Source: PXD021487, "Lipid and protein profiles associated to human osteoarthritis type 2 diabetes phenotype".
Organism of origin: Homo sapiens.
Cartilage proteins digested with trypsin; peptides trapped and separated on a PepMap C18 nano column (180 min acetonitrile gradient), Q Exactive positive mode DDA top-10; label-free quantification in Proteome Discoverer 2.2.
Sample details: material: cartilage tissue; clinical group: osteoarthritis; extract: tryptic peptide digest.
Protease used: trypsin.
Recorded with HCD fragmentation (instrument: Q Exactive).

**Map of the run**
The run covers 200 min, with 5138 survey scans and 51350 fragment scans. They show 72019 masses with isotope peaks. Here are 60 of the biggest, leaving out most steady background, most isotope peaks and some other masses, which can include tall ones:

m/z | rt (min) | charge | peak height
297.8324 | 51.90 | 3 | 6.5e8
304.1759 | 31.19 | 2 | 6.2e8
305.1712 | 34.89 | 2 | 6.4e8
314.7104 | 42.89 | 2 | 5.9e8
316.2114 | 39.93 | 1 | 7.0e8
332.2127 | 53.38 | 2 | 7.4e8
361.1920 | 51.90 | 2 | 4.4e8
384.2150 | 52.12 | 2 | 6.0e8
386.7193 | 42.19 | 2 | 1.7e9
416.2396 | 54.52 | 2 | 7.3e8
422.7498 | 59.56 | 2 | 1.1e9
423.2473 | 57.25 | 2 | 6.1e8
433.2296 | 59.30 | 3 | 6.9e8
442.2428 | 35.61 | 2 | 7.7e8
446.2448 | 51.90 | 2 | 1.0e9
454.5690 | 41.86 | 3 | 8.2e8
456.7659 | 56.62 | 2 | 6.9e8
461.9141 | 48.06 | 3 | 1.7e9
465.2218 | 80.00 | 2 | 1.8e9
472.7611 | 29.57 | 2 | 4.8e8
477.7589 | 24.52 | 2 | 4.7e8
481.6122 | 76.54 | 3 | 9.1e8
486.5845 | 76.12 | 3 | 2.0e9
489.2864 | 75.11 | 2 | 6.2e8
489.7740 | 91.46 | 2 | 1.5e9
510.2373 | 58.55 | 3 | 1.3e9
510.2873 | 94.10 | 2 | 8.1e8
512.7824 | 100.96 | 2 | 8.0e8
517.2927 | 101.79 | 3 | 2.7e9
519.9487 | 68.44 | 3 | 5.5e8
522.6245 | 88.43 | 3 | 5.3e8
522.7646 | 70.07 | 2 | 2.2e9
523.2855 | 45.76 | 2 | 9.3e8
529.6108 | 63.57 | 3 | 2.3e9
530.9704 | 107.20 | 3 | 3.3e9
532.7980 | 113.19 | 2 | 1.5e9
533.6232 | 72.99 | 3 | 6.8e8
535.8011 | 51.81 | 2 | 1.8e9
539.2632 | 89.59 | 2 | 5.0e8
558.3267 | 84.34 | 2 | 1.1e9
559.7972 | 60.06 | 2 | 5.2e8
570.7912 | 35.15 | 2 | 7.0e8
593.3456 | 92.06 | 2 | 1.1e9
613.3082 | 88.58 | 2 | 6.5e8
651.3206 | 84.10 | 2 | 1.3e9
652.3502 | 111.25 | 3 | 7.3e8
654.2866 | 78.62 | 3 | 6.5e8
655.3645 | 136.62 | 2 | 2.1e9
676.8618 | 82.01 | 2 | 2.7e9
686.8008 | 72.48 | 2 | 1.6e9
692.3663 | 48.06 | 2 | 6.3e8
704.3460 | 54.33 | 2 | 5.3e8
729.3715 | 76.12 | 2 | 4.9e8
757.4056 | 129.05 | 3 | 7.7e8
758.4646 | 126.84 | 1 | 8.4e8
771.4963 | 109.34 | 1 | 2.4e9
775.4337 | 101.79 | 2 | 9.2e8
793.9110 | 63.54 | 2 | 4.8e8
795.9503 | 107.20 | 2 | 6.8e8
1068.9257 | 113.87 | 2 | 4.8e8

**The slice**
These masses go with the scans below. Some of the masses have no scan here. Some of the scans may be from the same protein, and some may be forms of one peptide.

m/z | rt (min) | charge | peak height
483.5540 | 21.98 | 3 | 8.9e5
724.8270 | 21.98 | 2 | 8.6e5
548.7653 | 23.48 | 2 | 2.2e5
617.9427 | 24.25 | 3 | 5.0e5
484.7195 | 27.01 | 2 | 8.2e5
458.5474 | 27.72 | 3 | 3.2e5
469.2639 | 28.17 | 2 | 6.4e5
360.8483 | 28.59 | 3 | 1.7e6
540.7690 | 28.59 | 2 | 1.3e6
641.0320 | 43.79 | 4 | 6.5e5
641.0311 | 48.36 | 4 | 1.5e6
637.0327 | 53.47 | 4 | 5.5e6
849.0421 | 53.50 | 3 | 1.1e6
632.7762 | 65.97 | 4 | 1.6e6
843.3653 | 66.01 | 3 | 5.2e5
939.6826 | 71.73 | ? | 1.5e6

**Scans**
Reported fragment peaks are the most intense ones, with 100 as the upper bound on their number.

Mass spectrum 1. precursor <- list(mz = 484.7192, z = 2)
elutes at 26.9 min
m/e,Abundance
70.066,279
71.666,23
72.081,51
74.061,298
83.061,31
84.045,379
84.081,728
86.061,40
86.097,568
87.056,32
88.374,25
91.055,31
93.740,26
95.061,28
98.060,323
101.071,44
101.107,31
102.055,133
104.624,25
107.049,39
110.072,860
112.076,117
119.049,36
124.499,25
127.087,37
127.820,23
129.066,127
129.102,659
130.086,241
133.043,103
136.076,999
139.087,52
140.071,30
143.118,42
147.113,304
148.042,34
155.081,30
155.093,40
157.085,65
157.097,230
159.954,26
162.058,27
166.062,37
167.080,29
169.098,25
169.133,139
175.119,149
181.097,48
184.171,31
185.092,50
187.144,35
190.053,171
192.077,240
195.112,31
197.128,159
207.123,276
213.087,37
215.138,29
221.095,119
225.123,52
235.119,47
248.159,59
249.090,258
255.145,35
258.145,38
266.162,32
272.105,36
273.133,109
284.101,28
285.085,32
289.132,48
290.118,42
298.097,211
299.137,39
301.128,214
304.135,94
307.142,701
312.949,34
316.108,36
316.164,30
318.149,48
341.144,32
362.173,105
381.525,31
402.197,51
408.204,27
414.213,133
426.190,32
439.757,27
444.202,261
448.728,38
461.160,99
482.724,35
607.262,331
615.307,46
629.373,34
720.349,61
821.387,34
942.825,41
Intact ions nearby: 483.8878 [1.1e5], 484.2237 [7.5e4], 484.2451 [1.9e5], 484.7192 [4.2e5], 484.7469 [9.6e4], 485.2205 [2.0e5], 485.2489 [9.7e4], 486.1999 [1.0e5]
Assignments:
m/z 147.113: y1+
m/z 307.142: y2+
m/z 444.202: y3+
m/z 607.262: y4+
m/z 304.135: y4++
m/z 720.349: y5+
m/z 821.387: y6+
m/z 249.090: b2+
m/z 362.173: b3+
m/z 129.102: y1-H2O+
m/z 130.086: y1-NH3+
m/z 289.132: y2-H2O+
m/z 290.118: y2-NH3+
m/z 426.190: y3-H2O+
m/z 402.197: y6-H2O++
m/z 185.092: b2-CH4SO+
m/z 221.095: a2+
m/z 187.144: int. TL-CO
m/z 197.128: int. TL-H2O
m/z 215.138: int. TL
m/z 273.133: int. YH-CO
m/z 298.097: int. HC[Carbamidomethyl]
m/z 301.128: int. YH
m/z 414.213: int. LYH
m/z 461.160: int. YHC[Carbamidomethyl]
m/z 74.061: Imm-T
m/z 84.081: Imm-K-NH3
m/z 86.097: Imm-L/I
m/z 101.107: Imm-K
m/z 110.072: Imm-H
m/z 133.043: Imm-C(cam)
m/z 136.076: Imm-Y
Candidate: M[Oxidation]TLYHC[Carbamidomethyl]K (0.99)
From: Ribonuclease 4 (RNASE4, P34096)

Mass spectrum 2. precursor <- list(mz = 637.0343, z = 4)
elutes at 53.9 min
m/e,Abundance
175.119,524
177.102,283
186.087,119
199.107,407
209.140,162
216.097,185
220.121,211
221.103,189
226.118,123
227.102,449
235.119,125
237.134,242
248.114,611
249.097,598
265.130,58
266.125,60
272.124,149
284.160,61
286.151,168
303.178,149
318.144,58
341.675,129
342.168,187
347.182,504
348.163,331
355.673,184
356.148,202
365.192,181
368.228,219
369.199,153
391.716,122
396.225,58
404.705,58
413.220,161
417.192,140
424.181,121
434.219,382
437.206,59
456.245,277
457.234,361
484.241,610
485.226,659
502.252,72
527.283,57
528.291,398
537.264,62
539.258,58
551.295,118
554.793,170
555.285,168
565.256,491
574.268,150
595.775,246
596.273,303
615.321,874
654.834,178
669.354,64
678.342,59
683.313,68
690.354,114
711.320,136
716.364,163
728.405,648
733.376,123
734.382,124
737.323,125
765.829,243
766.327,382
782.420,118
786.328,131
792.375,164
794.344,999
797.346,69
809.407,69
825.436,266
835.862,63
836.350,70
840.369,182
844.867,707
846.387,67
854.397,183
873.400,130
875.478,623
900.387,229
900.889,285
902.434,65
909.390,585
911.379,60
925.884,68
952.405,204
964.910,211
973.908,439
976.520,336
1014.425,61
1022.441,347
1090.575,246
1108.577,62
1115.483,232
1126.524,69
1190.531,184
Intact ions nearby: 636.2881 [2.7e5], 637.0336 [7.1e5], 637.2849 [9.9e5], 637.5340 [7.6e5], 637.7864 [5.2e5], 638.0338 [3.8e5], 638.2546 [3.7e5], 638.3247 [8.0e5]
Assignments:
m/z 175.119: y1+
m/z 303.178: y2+
m/z 434.219: y3+
m/z 565.256: y4+
m/z 678.342: y5+
m/z 792.375: y6+
m/z 952.405: y7+
m/z 1115.483: y8+
m/z 737.323: y11++
m/z 765.829: y12++
m/z 794.344: y13++
m/z 844.867: y14++
m/z 909.390: y15++
m/z 973.908: y16++
m/z 1022.441: y17++
m/z 266.125: b2+
m/z 365.192: b3+
m/z 502.252: b4+
m/z 797.346: b14++
m/z 286.151: y2-NH3+
m/z 417.192: y3-NH3+
m/z 835.862: y14-H2O++
m/z 836.350: y14-NH3++
m/z 900.387: y15-H2O++
m/z 900.889: y15-NH3++
m/z 964.910: y16-H2O++
m/z 248.114: b2-H2O+
m/z 249.097: b2-NH3+
m/z 347.182: b3-H2O+
m/z 348.163: b3-NH3+
m/z 484.241: b4-H2O+
m/z 485.226: b4-NH3+
m/z 711.320: b6-NH3+
m/z 355.673: b6-H2O++
m/z 840.369: b7-NH3+
m/z 925.884: b16-NH3++
m/z 199.107: int. PE-CO
m/z 209.140: int. HV-CO
m/z 216.097: int. TGG
m/z 227.102: int. PE
m/z 235.119: int. HP
m/z 237.134: int. HV
m/z 356.148: int. PEE
m/z 766.327: y12++ iso1
Candidate: QHVHPEETGGSDRYC[Carbamidomethyl]NLMMQR (0.99)
From: Ribonuclease 4 (RNASE4, P34096)

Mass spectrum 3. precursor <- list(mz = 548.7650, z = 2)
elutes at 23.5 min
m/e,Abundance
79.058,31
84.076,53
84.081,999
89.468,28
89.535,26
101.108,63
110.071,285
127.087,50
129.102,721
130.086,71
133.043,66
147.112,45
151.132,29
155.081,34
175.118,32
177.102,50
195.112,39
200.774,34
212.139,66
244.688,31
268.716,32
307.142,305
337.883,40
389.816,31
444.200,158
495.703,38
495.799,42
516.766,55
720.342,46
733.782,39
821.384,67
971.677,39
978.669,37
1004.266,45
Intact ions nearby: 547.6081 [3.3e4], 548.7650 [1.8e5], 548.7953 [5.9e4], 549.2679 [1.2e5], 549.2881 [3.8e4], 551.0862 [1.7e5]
Against scan 1, the neutral mass is about 128.09 Da heavier. Shared peaks include that scan's y1+, y2+, y3+, y5+ and y6+.
Assignments:
m/z 147.112: y1+
m/z 307.142: y2+
m/z 444.200: y3+
m/z 720.342: y5+
m/z 821.384: y6+
m/z 129.102: y1-H2O+
m/z 130.086: y1-NH3+
m/z 212.139: b2-CH4SO+
m/z 101.108: a1+
m/z 516.766: prec-CH4SO++
m/z 84.081: Imm-K-NH3
m/z 110.071: Imm-H
m/z 133.043: Imm-C(cam)
Candidate: KM[Oxidation]TLYHC[Carbamidomethyl]K (0.99)
From: Ribonuclease 4 (RNASE4, P34096)

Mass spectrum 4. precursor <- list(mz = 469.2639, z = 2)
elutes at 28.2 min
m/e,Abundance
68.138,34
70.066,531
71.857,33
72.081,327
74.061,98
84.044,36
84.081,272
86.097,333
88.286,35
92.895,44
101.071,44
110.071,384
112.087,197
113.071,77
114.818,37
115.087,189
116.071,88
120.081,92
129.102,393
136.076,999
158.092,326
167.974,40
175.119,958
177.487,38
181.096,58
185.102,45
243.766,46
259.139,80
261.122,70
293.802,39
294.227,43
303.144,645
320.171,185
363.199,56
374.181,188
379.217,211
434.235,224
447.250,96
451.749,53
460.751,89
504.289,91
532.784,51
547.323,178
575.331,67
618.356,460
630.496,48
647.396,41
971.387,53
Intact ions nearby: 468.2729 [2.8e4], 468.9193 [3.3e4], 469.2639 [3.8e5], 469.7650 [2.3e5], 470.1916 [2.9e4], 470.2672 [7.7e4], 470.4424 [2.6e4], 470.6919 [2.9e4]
Assignments:
m/z 175.119: y1+
m/z 363.199: y3+
m/z 434.235: y4+
m/z 547.323: y5+
m/z 618.356: y6+
m/z 320.171: b2+
m/z 504.289: b4+
m/z 575.331: b5+
m/z 158.092: y1-NH3+
m/z 259.139: y2-NH3+
m/z 379.217: y7-NH3++
m/z 303.144: b2-NH3+
m/z 374.181: b3-NH3+
m/z 460.751: prec-NH3++
m/z 74.061: Imm-T
m/z 86.097: Imm-L/I
m/z 112.087: Imm-R-NH3
m/z 136.076: Imm-Y
Candidate: YRAIASTR (0.99)
From: Ribonuclease 4 (RNASE4, P34096)

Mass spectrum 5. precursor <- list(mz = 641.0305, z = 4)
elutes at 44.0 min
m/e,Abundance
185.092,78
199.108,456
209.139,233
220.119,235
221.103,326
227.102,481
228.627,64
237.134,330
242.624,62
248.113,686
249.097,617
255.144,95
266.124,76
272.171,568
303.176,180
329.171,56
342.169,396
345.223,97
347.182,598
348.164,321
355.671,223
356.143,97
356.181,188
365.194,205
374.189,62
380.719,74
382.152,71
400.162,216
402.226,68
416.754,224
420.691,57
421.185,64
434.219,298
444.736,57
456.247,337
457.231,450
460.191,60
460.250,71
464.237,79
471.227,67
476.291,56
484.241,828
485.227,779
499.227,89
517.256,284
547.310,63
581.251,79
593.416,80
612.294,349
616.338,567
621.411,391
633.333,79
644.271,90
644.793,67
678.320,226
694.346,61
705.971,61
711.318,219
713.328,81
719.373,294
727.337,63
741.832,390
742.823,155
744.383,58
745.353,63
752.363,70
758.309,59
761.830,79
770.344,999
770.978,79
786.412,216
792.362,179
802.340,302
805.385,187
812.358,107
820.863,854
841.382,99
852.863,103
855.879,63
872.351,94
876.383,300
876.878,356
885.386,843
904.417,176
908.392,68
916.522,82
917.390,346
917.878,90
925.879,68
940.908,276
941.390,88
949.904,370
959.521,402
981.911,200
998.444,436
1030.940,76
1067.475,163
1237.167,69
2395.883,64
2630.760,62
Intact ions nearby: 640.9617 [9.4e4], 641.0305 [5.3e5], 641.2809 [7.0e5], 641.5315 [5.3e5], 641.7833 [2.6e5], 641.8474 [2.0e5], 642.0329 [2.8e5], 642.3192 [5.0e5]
Compared with scan 2, this peptide measures about 15.98 Da heavier. Recurring here: scan 2's b2+, b3+, y2+ and y3+. Moved by the same mass, divided by the ion's charge: that scan's y4+ to 581.251, y13++ to 802.340, y14++ to 852.863, y15++ to 917.390, y16++ to 981.911.
Assignments:
m/z 303.176: y2+
m/z 434.219: y3+
m/z 581.251: y4+
m/z 694.346: y5+
m/z 802.340: y13++
m/z 852.863: y14++
m/z 917.390: y15++
m/z 981.911: y16++
m/z 266.124: b2+
m/z 365.194: b3+
m/z 517.256: y4-CH4SO+
m/z 744.383: y6-CH4SO+
m/z 904.417: y7-CH4SO+
m/z 1067.475: y8-CH4SO+
m/z 770.344: y13-CH4SO++
m/z 820.863: y14-CH4SO++
m/z 885.386: y15-CH4SO++
m/z 908.392: y15-H2O++
m/z 949.904: y16-CH4SO++
m/z 248.113: b2-H2O+
m/z 249.097: b2-NH3+
m/z 347.182: b3-H2O+
m/z 348.164: b3-NH3+
m/z 484.241: b4-H2O+
m/z 485.227: b4-NH3+
m/z 242.624: b4-H2O++
m/z 711.318: b6-NH3+
m/z 355.671: b6-H2O++
m/z 420.691: b7-NH3++
m/z 998.444: b9-NH3+
m/z 499.227: b9-H2O++
m/z 925.879: b16-NH3++
m/z 356.143: int. PEE
Candidate: QHVHPEETGGSDRYC[Carbamidomethyl]NLM[Oxidation]MQR (0.95)
From: Ribonuclease 4 (RNASE4, P34096)

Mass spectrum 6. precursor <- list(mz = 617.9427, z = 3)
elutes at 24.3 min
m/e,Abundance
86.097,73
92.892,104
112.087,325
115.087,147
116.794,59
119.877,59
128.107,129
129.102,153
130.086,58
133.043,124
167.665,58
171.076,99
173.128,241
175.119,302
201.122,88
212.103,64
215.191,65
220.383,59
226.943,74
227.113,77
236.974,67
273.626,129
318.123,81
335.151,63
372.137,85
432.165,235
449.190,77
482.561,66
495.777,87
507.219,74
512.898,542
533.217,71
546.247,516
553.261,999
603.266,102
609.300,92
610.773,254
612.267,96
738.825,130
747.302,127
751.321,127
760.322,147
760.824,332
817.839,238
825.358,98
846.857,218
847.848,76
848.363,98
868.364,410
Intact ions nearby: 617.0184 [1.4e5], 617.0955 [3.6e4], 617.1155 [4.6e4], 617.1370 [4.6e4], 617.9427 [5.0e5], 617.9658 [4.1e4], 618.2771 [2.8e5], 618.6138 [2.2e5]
Assignments:
m/z 175.119: y1+
m/z 335.151: y2+
m/z 449.190: y3+
m/z 546.247: y4+
m/z 273.626: y4++
m/z 553.261: y10++
m/z 610.773: y11++
m/z 512.898: y13+++
m/z 201.122: b2+
m/z 747.302: b6+
m/z 848.363: b7+
m/z 318.123: y2-NH3+
m/z 432.165: y3-NH3+
m/z 760.322: y13-NH3++
m/z 817.839: y14-NH3++
m/z 868.364: y15-NH3++
m/z 173.128: a2+
m/z 612.267: prec-NH3+++
m/z 212.103: int. PN
m/z 533.217: int. TDC[Carbamidomethyl]R
m/z 112.087: Imm-R-NH3
m/z 133.043: Imm-C(cam)
Candidate: VTDC[Carbamidomethyl]RDTGSSRAPNC[Carbamidomethyl]R (0.99)
From: Ribonuclease 4 (RNASE4, P34096)

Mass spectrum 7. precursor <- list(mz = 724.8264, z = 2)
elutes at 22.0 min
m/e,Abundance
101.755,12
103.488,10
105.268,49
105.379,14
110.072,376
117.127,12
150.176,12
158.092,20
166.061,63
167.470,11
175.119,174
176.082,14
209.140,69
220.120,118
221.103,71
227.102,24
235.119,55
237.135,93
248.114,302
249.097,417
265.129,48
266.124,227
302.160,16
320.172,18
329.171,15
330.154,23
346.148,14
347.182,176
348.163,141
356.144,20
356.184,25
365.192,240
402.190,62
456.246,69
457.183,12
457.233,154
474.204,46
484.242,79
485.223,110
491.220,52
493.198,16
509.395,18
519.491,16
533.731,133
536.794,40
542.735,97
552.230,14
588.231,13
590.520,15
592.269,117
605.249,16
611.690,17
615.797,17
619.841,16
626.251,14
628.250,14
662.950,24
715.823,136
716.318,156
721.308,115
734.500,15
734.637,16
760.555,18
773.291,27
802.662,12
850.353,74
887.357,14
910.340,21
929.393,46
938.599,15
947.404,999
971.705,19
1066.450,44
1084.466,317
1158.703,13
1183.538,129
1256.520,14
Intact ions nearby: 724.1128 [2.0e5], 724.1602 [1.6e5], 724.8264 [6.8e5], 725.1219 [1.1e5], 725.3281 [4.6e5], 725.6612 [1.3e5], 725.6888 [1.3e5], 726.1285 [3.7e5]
Compared with scan 2, the neutral mass is about 1096.47 Da lighter. The peaks in common include that scan's b2+, b3+ and y1+. Moved by the same mass, divided by the ion's charge: that scan's y17++ to 474.204 (y9++ here).
Assignments:
m/z 175.119: y1+
m/z 491.220: y5+
m/z 592.269: y6+
m/z 721.308: y7+
m/z 850.353: y8+
m/z 947.404: y9+
m/z 474.204: y9++
m/z 1084.466: y10+
m/z 542.735: y10++
m/z 1183.538: y11+
m/z 266.124: b2+
m/z 365.192: b3+
m/z 158.092: y1-NH3+
m/z 929.393: y9-H2O+
m/z 1066.450: y10-H2O+
m/z 533.731: y10-H2O++
m/z 248.114: b2-H2O+
m/z 249.097: b2-NH3+
m/z 347.182: b3-H2O+
m/z 348.163: b3-NH3+
m/z 484.242: b4-H2O+
m/z 485.223: b4-NH3+
m/z 1256.520: b12-H2O+
m/z 715.823: prec-H2O++
m/z 716.318: prec-NH3++
m/z 209.140: int. HV-CO
m/z 227.102: int. PE
m/z 235.119: int. HP
m/z 237.135: int. HV
m/z 356.144: int. PEE
m/z 110.072: Imm-H
Candidate: QHVHPEETGGSDR (0.99)
From: Ribonuclease 4 (RNASE4, P34096)

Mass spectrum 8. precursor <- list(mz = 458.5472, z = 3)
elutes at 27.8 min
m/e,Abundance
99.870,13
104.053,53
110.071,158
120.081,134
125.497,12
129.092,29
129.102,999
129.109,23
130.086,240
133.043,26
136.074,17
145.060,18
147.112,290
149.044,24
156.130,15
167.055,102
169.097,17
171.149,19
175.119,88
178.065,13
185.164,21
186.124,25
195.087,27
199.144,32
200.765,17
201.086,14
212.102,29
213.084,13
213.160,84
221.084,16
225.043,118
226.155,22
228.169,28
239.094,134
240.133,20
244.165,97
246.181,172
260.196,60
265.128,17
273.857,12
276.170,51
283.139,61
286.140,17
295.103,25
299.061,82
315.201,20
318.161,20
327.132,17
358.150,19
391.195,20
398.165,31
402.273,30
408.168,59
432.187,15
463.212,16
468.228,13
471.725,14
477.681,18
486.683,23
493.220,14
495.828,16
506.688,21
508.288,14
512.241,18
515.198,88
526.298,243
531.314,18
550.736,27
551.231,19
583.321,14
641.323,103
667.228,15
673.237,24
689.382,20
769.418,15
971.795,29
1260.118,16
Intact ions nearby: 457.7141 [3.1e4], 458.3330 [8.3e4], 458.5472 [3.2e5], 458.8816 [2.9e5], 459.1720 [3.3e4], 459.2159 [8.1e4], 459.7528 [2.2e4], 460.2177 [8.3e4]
Assignments:
m/z 147.112: y1+
m/z 246.181: y2+
m/z 402.273: y4+
m/z 531.314: y5+
m/z 471.725: y8++
m/z 432.187: b4+
m/z 486.683: b8++
m/z 515.198: b9++
m/z 129.102: y1-H2O+
m/z 130.086: y1-NH3+
m/z 228.169: y2-H2O+
m/z 463.212: y8-NH3++
m/z 283.139: b3-H2O+
m/z 477.681: b8-H2O++
m/z 506.688: b9-NH3++
m/z 145.060: a2+
m/z 286.140: int. EGV
m/z 104.053: Imm-M
m/z 110.071: Imm-H
m/z 133.043: Imm-C(cam)
Candidate: N[Deamidated]GKMNC[Carbamidomethyl]HEGVVK (0.95)
From: Ribonuclease 4 (RNASE4, P34096)

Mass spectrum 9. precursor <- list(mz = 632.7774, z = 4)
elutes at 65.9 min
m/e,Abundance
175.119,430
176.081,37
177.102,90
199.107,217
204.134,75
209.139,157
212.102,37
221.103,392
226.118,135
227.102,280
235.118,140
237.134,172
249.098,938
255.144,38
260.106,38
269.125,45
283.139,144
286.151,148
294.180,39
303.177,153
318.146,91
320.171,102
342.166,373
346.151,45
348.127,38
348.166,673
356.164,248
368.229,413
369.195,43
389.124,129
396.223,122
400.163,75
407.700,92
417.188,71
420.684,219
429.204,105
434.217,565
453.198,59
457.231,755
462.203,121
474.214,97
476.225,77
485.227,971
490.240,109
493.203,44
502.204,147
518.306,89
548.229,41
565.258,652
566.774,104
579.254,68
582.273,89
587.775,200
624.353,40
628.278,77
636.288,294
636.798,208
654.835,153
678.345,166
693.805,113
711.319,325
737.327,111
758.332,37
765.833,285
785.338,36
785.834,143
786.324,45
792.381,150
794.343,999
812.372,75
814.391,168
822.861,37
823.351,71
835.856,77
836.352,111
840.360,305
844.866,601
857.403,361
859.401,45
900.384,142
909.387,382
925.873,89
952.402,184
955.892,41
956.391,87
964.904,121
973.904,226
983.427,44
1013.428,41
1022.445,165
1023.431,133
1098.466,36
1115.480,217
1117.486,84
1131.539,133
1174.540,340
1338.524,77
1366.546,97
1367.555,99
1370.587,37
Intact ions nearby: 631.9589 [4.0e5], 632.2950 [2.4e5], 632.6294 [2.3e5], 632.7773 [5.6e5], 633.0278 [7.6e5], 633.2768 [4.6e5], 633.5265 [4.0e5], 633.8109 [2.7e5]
Compared with scan 2, this peptide measures about 17.03 Da lighter. Recurring here: that scan's y8+, y11++, y12++, y13++, y14++, y15++, y16++ and y17++. Shifted by that mass: that scan's b2+ to 249.098, b3+ to 348.166, b4+ to 485.227.
Assignments:
m/z 175.119: y1+
m/z 303.177: y2+
m/z 434.217: y3+
m/z 565.258: y4+
m/z 678.345: y5+
m/z 792.381: y6+
m/z 1115.480: y8+
m/z 636.288: y9++
m/z 693.805: y10++
m/z 737.327: y11++
m/z 765.833: y12++
m/z 794.343: y13++
m/z 844.866: y14++
m/z 909.387: y15++
m/z 973.904: y16++
m/z 1022.445: y17++
m/z 249.098: b2+
m/z 348.166: b3+
m/z 485.227: b4+
m/z 582.273: b5+
m/z 711.319: b6+
m/z 356.164: b6++
m/z 840.360: b7+
m/z 420.684: b7++
m/z 925.873: b16++
m/z 286.151: y2-NH3+
m/z 417.188: y3-NH3+
m/z 548.229: y4-NH3+
m/z 785.834: y13-NH3++
m/z 835.856: y14-H2O++
m/z 836.352: y14-NH3++
m/z 900.384: y15-H2O++
m/z 964.904: y16-H2O++
m/z 1013.428: y17-H2O++
m/z 462.203: b8-H2O++
m/z 221.103: a2+
m/z 320.171: a3+
m/z 457.231: a4+
m/z 812.372: a7+
m/z 628.278: prec-H2O++++
m/z 199.107: int. PE-CO
m/z 209.139: int. HV-CO
m/z 227.102: int. PE
m/z 235.118: int. HP
m/z 237.134: int. HV
m/z 260.106: int. MQ
m/z 493.203: int. HPEE
Candidate: [Gln->pyro-Glu]-QHVHPEETGGSDRYC[Carbamidomethyl]NLMMQR (0.99)
From: Ribonuclease 4 (RNASE4, P34096)

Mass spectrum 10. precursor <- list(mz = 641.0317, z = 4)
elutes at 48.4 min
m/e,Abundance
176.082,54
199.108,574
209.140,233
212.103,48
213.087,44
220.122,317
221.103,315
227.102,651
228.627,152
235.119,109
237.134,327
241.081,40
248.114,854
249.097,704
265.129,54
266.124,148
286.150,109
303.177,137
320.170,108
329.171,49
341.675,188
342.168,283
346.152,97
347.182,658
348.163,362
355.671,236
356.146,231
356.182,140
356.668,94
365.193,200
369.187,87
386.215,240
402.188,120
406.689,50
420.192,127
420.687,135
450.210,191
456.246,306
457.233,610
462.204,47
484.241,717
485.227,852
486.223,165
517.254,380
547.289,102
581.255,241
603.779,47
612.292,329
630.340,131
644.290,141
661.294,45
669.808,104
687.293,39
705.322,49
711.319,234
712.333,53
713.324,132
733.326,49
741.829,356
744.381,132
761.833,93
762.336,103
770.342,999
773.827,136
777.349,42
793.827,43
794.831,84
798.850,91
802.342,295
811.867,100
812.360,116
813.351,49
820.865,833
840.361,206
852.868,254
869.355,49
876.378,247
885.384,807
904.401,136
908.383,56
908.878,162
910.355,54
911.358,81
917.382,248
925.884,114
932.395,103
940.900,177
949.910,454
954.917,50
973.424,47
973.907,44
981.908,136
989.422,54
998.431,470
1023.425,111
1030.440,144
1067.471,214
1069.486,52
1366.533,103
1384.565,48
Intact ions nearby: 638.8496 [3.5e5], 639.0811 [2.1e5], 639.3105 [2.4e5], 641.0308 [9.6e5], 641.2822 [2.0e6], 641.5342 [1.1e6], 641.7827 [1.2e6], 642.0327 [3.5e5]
Same precursor as scan 5, but 4 min later. A modification may sit on another residue here, which would move the fragments between the two sites. The peaks in common include scan 5's b2+, b3+, y2+, y4+, y13++, y14++, y15++ and y16++.
Assignments:
m/z 303.177: y2+
m/z 450.210: y3+
m/z 581.255: y4+
m/z 644.290: y9++
m/z 773.827: y12++
m/z 802.342: y13++
m/z 852.868: y14++
m/z 917.382: y15++
m/z 981.908: y16++
m/z 1030.440: y17++
m/z 687.293: y17+++
m/z 266.124: b2+
m/z 365.193: b3+
m/z 286.150: y2-NH3+
m/z 386.215: y3-CH4SO+
m/z 517.254: y4-CH4SO+
m/z 630.340: y5-CH4SO+
m/z 744.381: y6-CH4SO+
m/z 1067.471: y8-CH4SO+
m/z 612.292: y9-CH4SO++
m/z 741.829: y12-CH4SO++
m/z 770.342: y13-CH4SO++
m/z 793.827: y13-NH3++
m/z 820.865: y14-CH4SO++
m/z 885.384: y15-CH4SO++
m/z 908.383: y15-H2O++
m/z 908.878: y15-NH3++
m/z 949.910: y16-CH4SO++
m/z 248.114: b2-H2O+
m/z 249.097: b2-NH3+
m/z 347.182: b3-H2O+
m/z 348.163: b3-NH3+
m/z 484.241: b4-H2O+
m/z 485.227: b4-NH3+
m/z 711.319: b6-NH3+
m/z 355.671: b6-H2O++
m/z 840.361: b7-NH3+
m/z 420.192: b7-H2O++
m/z 420.687: b7-NH3++
m/z 998.431: b9-NH3+
m/z 925.884: b16-NH3++
m/z 356.146: int. PEE
Candidate: QHVHPEETGGSDRYC[Carbamidomethyl]NLMM[Oxidation]QR (0.90) / QHVHPEETGGSDRYC[Carbamidomethyl]NLM[Oxidation]MQR (0.10)
Positional isomers that this scan does not fully resolve.
From: Ribonuclease 4 (RNASE4, P34096)

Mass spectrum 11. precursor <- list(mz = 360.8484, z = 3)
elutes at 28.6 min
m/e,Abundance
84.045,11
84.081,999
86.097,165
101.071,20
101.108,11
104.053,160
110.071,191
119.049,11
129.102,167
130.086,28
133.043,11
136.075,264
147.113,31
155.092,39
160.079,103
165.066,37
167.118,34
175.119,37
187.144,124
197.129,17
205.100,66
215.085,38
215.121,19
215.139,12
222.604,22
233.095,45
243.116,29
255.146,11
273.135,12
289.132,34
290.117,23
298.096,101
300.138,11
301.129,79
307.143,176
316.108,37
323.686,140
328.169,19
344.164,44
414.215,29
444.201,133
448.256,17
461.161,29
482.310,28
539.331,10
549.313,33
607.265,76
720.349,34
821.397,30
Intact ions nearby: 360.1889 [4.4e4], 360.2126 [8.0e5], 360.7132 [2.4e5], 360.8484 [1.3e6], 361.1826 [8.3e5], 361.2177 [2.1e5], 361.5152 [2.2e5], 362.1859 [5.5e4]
Against scan 3, the neutral mass is about 15.99 Da lighter. Recurring here: that scan's y1+, y2+, y3+, y5+ and y6+.
Assignments:
m/z 147.113: y1+
m/z 307.143: y2+
m/z 444.201: y3+
m/z 222.604: y3++
m/z 607.265: y4+
m/z 720.349: y5+
m/z 821.397: y6+
m/z 129.102: y1-H2O+
m/z 130.086: y1-NH3+
m/z 289.132: y2-H2O+
m/z 290.117: y2-NH3+
m/z 243.116: b2-NH3+
m/z 344.164: b3-NH3+
m/z 101.108: a1+
m/z 414.215: int. LYH
m/z 461.161: int. YHC[Carbamidomethyl]
m/z 84.081: Imm-K-NH3
m/z 86.097: Imm-L/I
m/z 104.053: Imm-M
m/z 110.071: Imm-H
m/z 133.043: Imm-C(cam)
m/z 136.075: Imm-Y
Candidate: KMTLYHC[Carbamidomethyl]K (0.99)
From: Ribonuclease 4 (RNASE4, P34096)

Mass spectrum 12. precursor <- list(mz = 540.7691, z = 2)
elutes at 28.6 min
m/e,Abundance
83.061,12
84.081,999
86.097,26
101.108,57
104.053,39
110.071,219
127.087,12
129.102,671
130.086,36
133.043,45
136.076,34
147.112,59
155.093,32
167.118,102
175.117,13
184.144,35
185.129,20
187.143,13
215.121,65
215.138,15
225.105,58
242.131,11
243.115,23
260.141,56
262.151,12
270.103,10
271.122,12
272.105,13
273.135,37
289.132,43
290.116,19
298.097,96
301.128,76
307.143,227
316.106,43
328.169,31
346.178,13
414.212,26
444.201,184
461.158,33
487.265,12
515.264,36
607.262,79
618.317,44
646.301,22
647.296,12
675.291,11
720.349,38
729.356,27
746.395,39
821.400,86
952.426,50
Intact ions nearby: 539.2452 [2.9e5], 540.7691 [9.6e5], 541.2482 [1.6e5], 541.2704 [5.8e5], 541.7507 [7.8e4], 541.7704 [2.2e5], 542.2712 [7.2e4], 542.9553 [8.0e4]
Same neutral mass as scan 11, in a different charge state and at about the same time. Recurring here: scan 11's y1+, y2+, y3+, y4+, y5+ and y6+.
Assignments:
m/z 147.112: y1+
m/z 307.143: y2+
m/z 444.201: y3+
m/z 607.262: y4+
m/z 720.349: y5+
m/z 821.400: y6+
m/z 952.426: y7+
m/z 260.141: b2+
m/z 129.102: y1-H2O+
m/z 130.086: y1-NH3+
m/z 289.132: y2-H2O+
m/z 290.116: y2-NH3+
m/z 242.131: b2-H2O+
m/z 243.115: b2-NH3+
m/z 101.108: a1+
m/z 328.169: int. MTL-H2O
m/z 346.178: int. MTL
m/z 414.212: int. LYH
m/z 461.158: int. YHC[Carbamidomethyl]
m/z 84.081: Imm-K-NH3
m/z 86.097: Imm-L/I
m/z 104.053: Imm-M
m/z 110.071: Imm-H
m/z 133.043: Imm-C(cam)
m/z 136.076: Imm-Y
Candidate: KMTLYHC[Carbamidomethyl]K (0.99)
From: Ribonuclease 4 (RNASE4, P34096)

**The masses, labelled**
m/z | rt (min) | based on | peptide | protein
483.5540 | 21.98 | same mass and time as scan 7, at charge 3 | QHVHPEETGGSDR | RNASE4
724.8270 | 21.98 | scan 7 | QHVHPEETGGSDR | RNASE4
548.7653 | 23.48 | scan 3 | KM[Oxidation]TLYHC[Carbamidomethyl]K | RNASE4
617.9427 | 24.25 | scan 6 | VTDC[Carbamidomethyl]RDTGSSRAPNC[Carbamidomethyl]R | RNASE4
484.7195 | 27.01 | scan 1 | M[Oxidation]TLYHC[Carbamidomethyl]K | RNASE4
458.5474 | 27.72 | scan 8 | N[Deamidated]GKMNC[Carbamidomethyl]HEGVVK | RNASE4
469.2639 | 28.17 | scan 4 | YRAIASTR | RNASE4
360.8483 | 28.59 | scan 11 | KMTLYHC[Carbamidomethyl]K | RNASE4
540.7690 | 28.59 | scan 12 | KMTLYHC[Carbamidomethyl]K | RNASE4
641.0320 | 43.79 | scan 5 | QHVHPEETGGSDRYC[Carbamidomethyl]NLM[Oxidation]MQR | RNASE4
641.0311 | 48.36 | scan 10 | QHVHPEETGGSDRYC[Carbamidomethyl]NLMM[Oxidation]QR (site uncertain) | RNASE4
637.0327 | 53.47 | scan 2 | QHVHPEETGGSDRYC[Carbamidomethyl]NLMMQR | RNASE4
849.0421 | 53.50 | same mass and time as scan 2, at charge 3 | QHVHPEETGGSDRYC[Carbamidomethyl]NLMMQR | RNASE4
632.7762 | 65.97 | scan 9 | [Gln->pyro-Glu]-QHVHPEETGGSDRYC[Carbamidomethyl]NLMMQR | RNASE4
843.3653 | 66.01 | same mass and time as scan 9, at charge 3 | [Gln->pyro-Glu]-QHVHPEETGGSDRYC[Carbamidomethyl]NLMMQR | RNASE4
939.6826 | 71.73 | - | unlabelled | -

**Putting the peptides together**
- Scans 1, 2, 3, 4, 5, 6, 7, 8, 9, 10, 11 and 12: 7 peptides of Ribonuclease 4 (RNASE4, P34096). These scans cover residues 39-59, 61-68 and 94-129 of its 147 residues.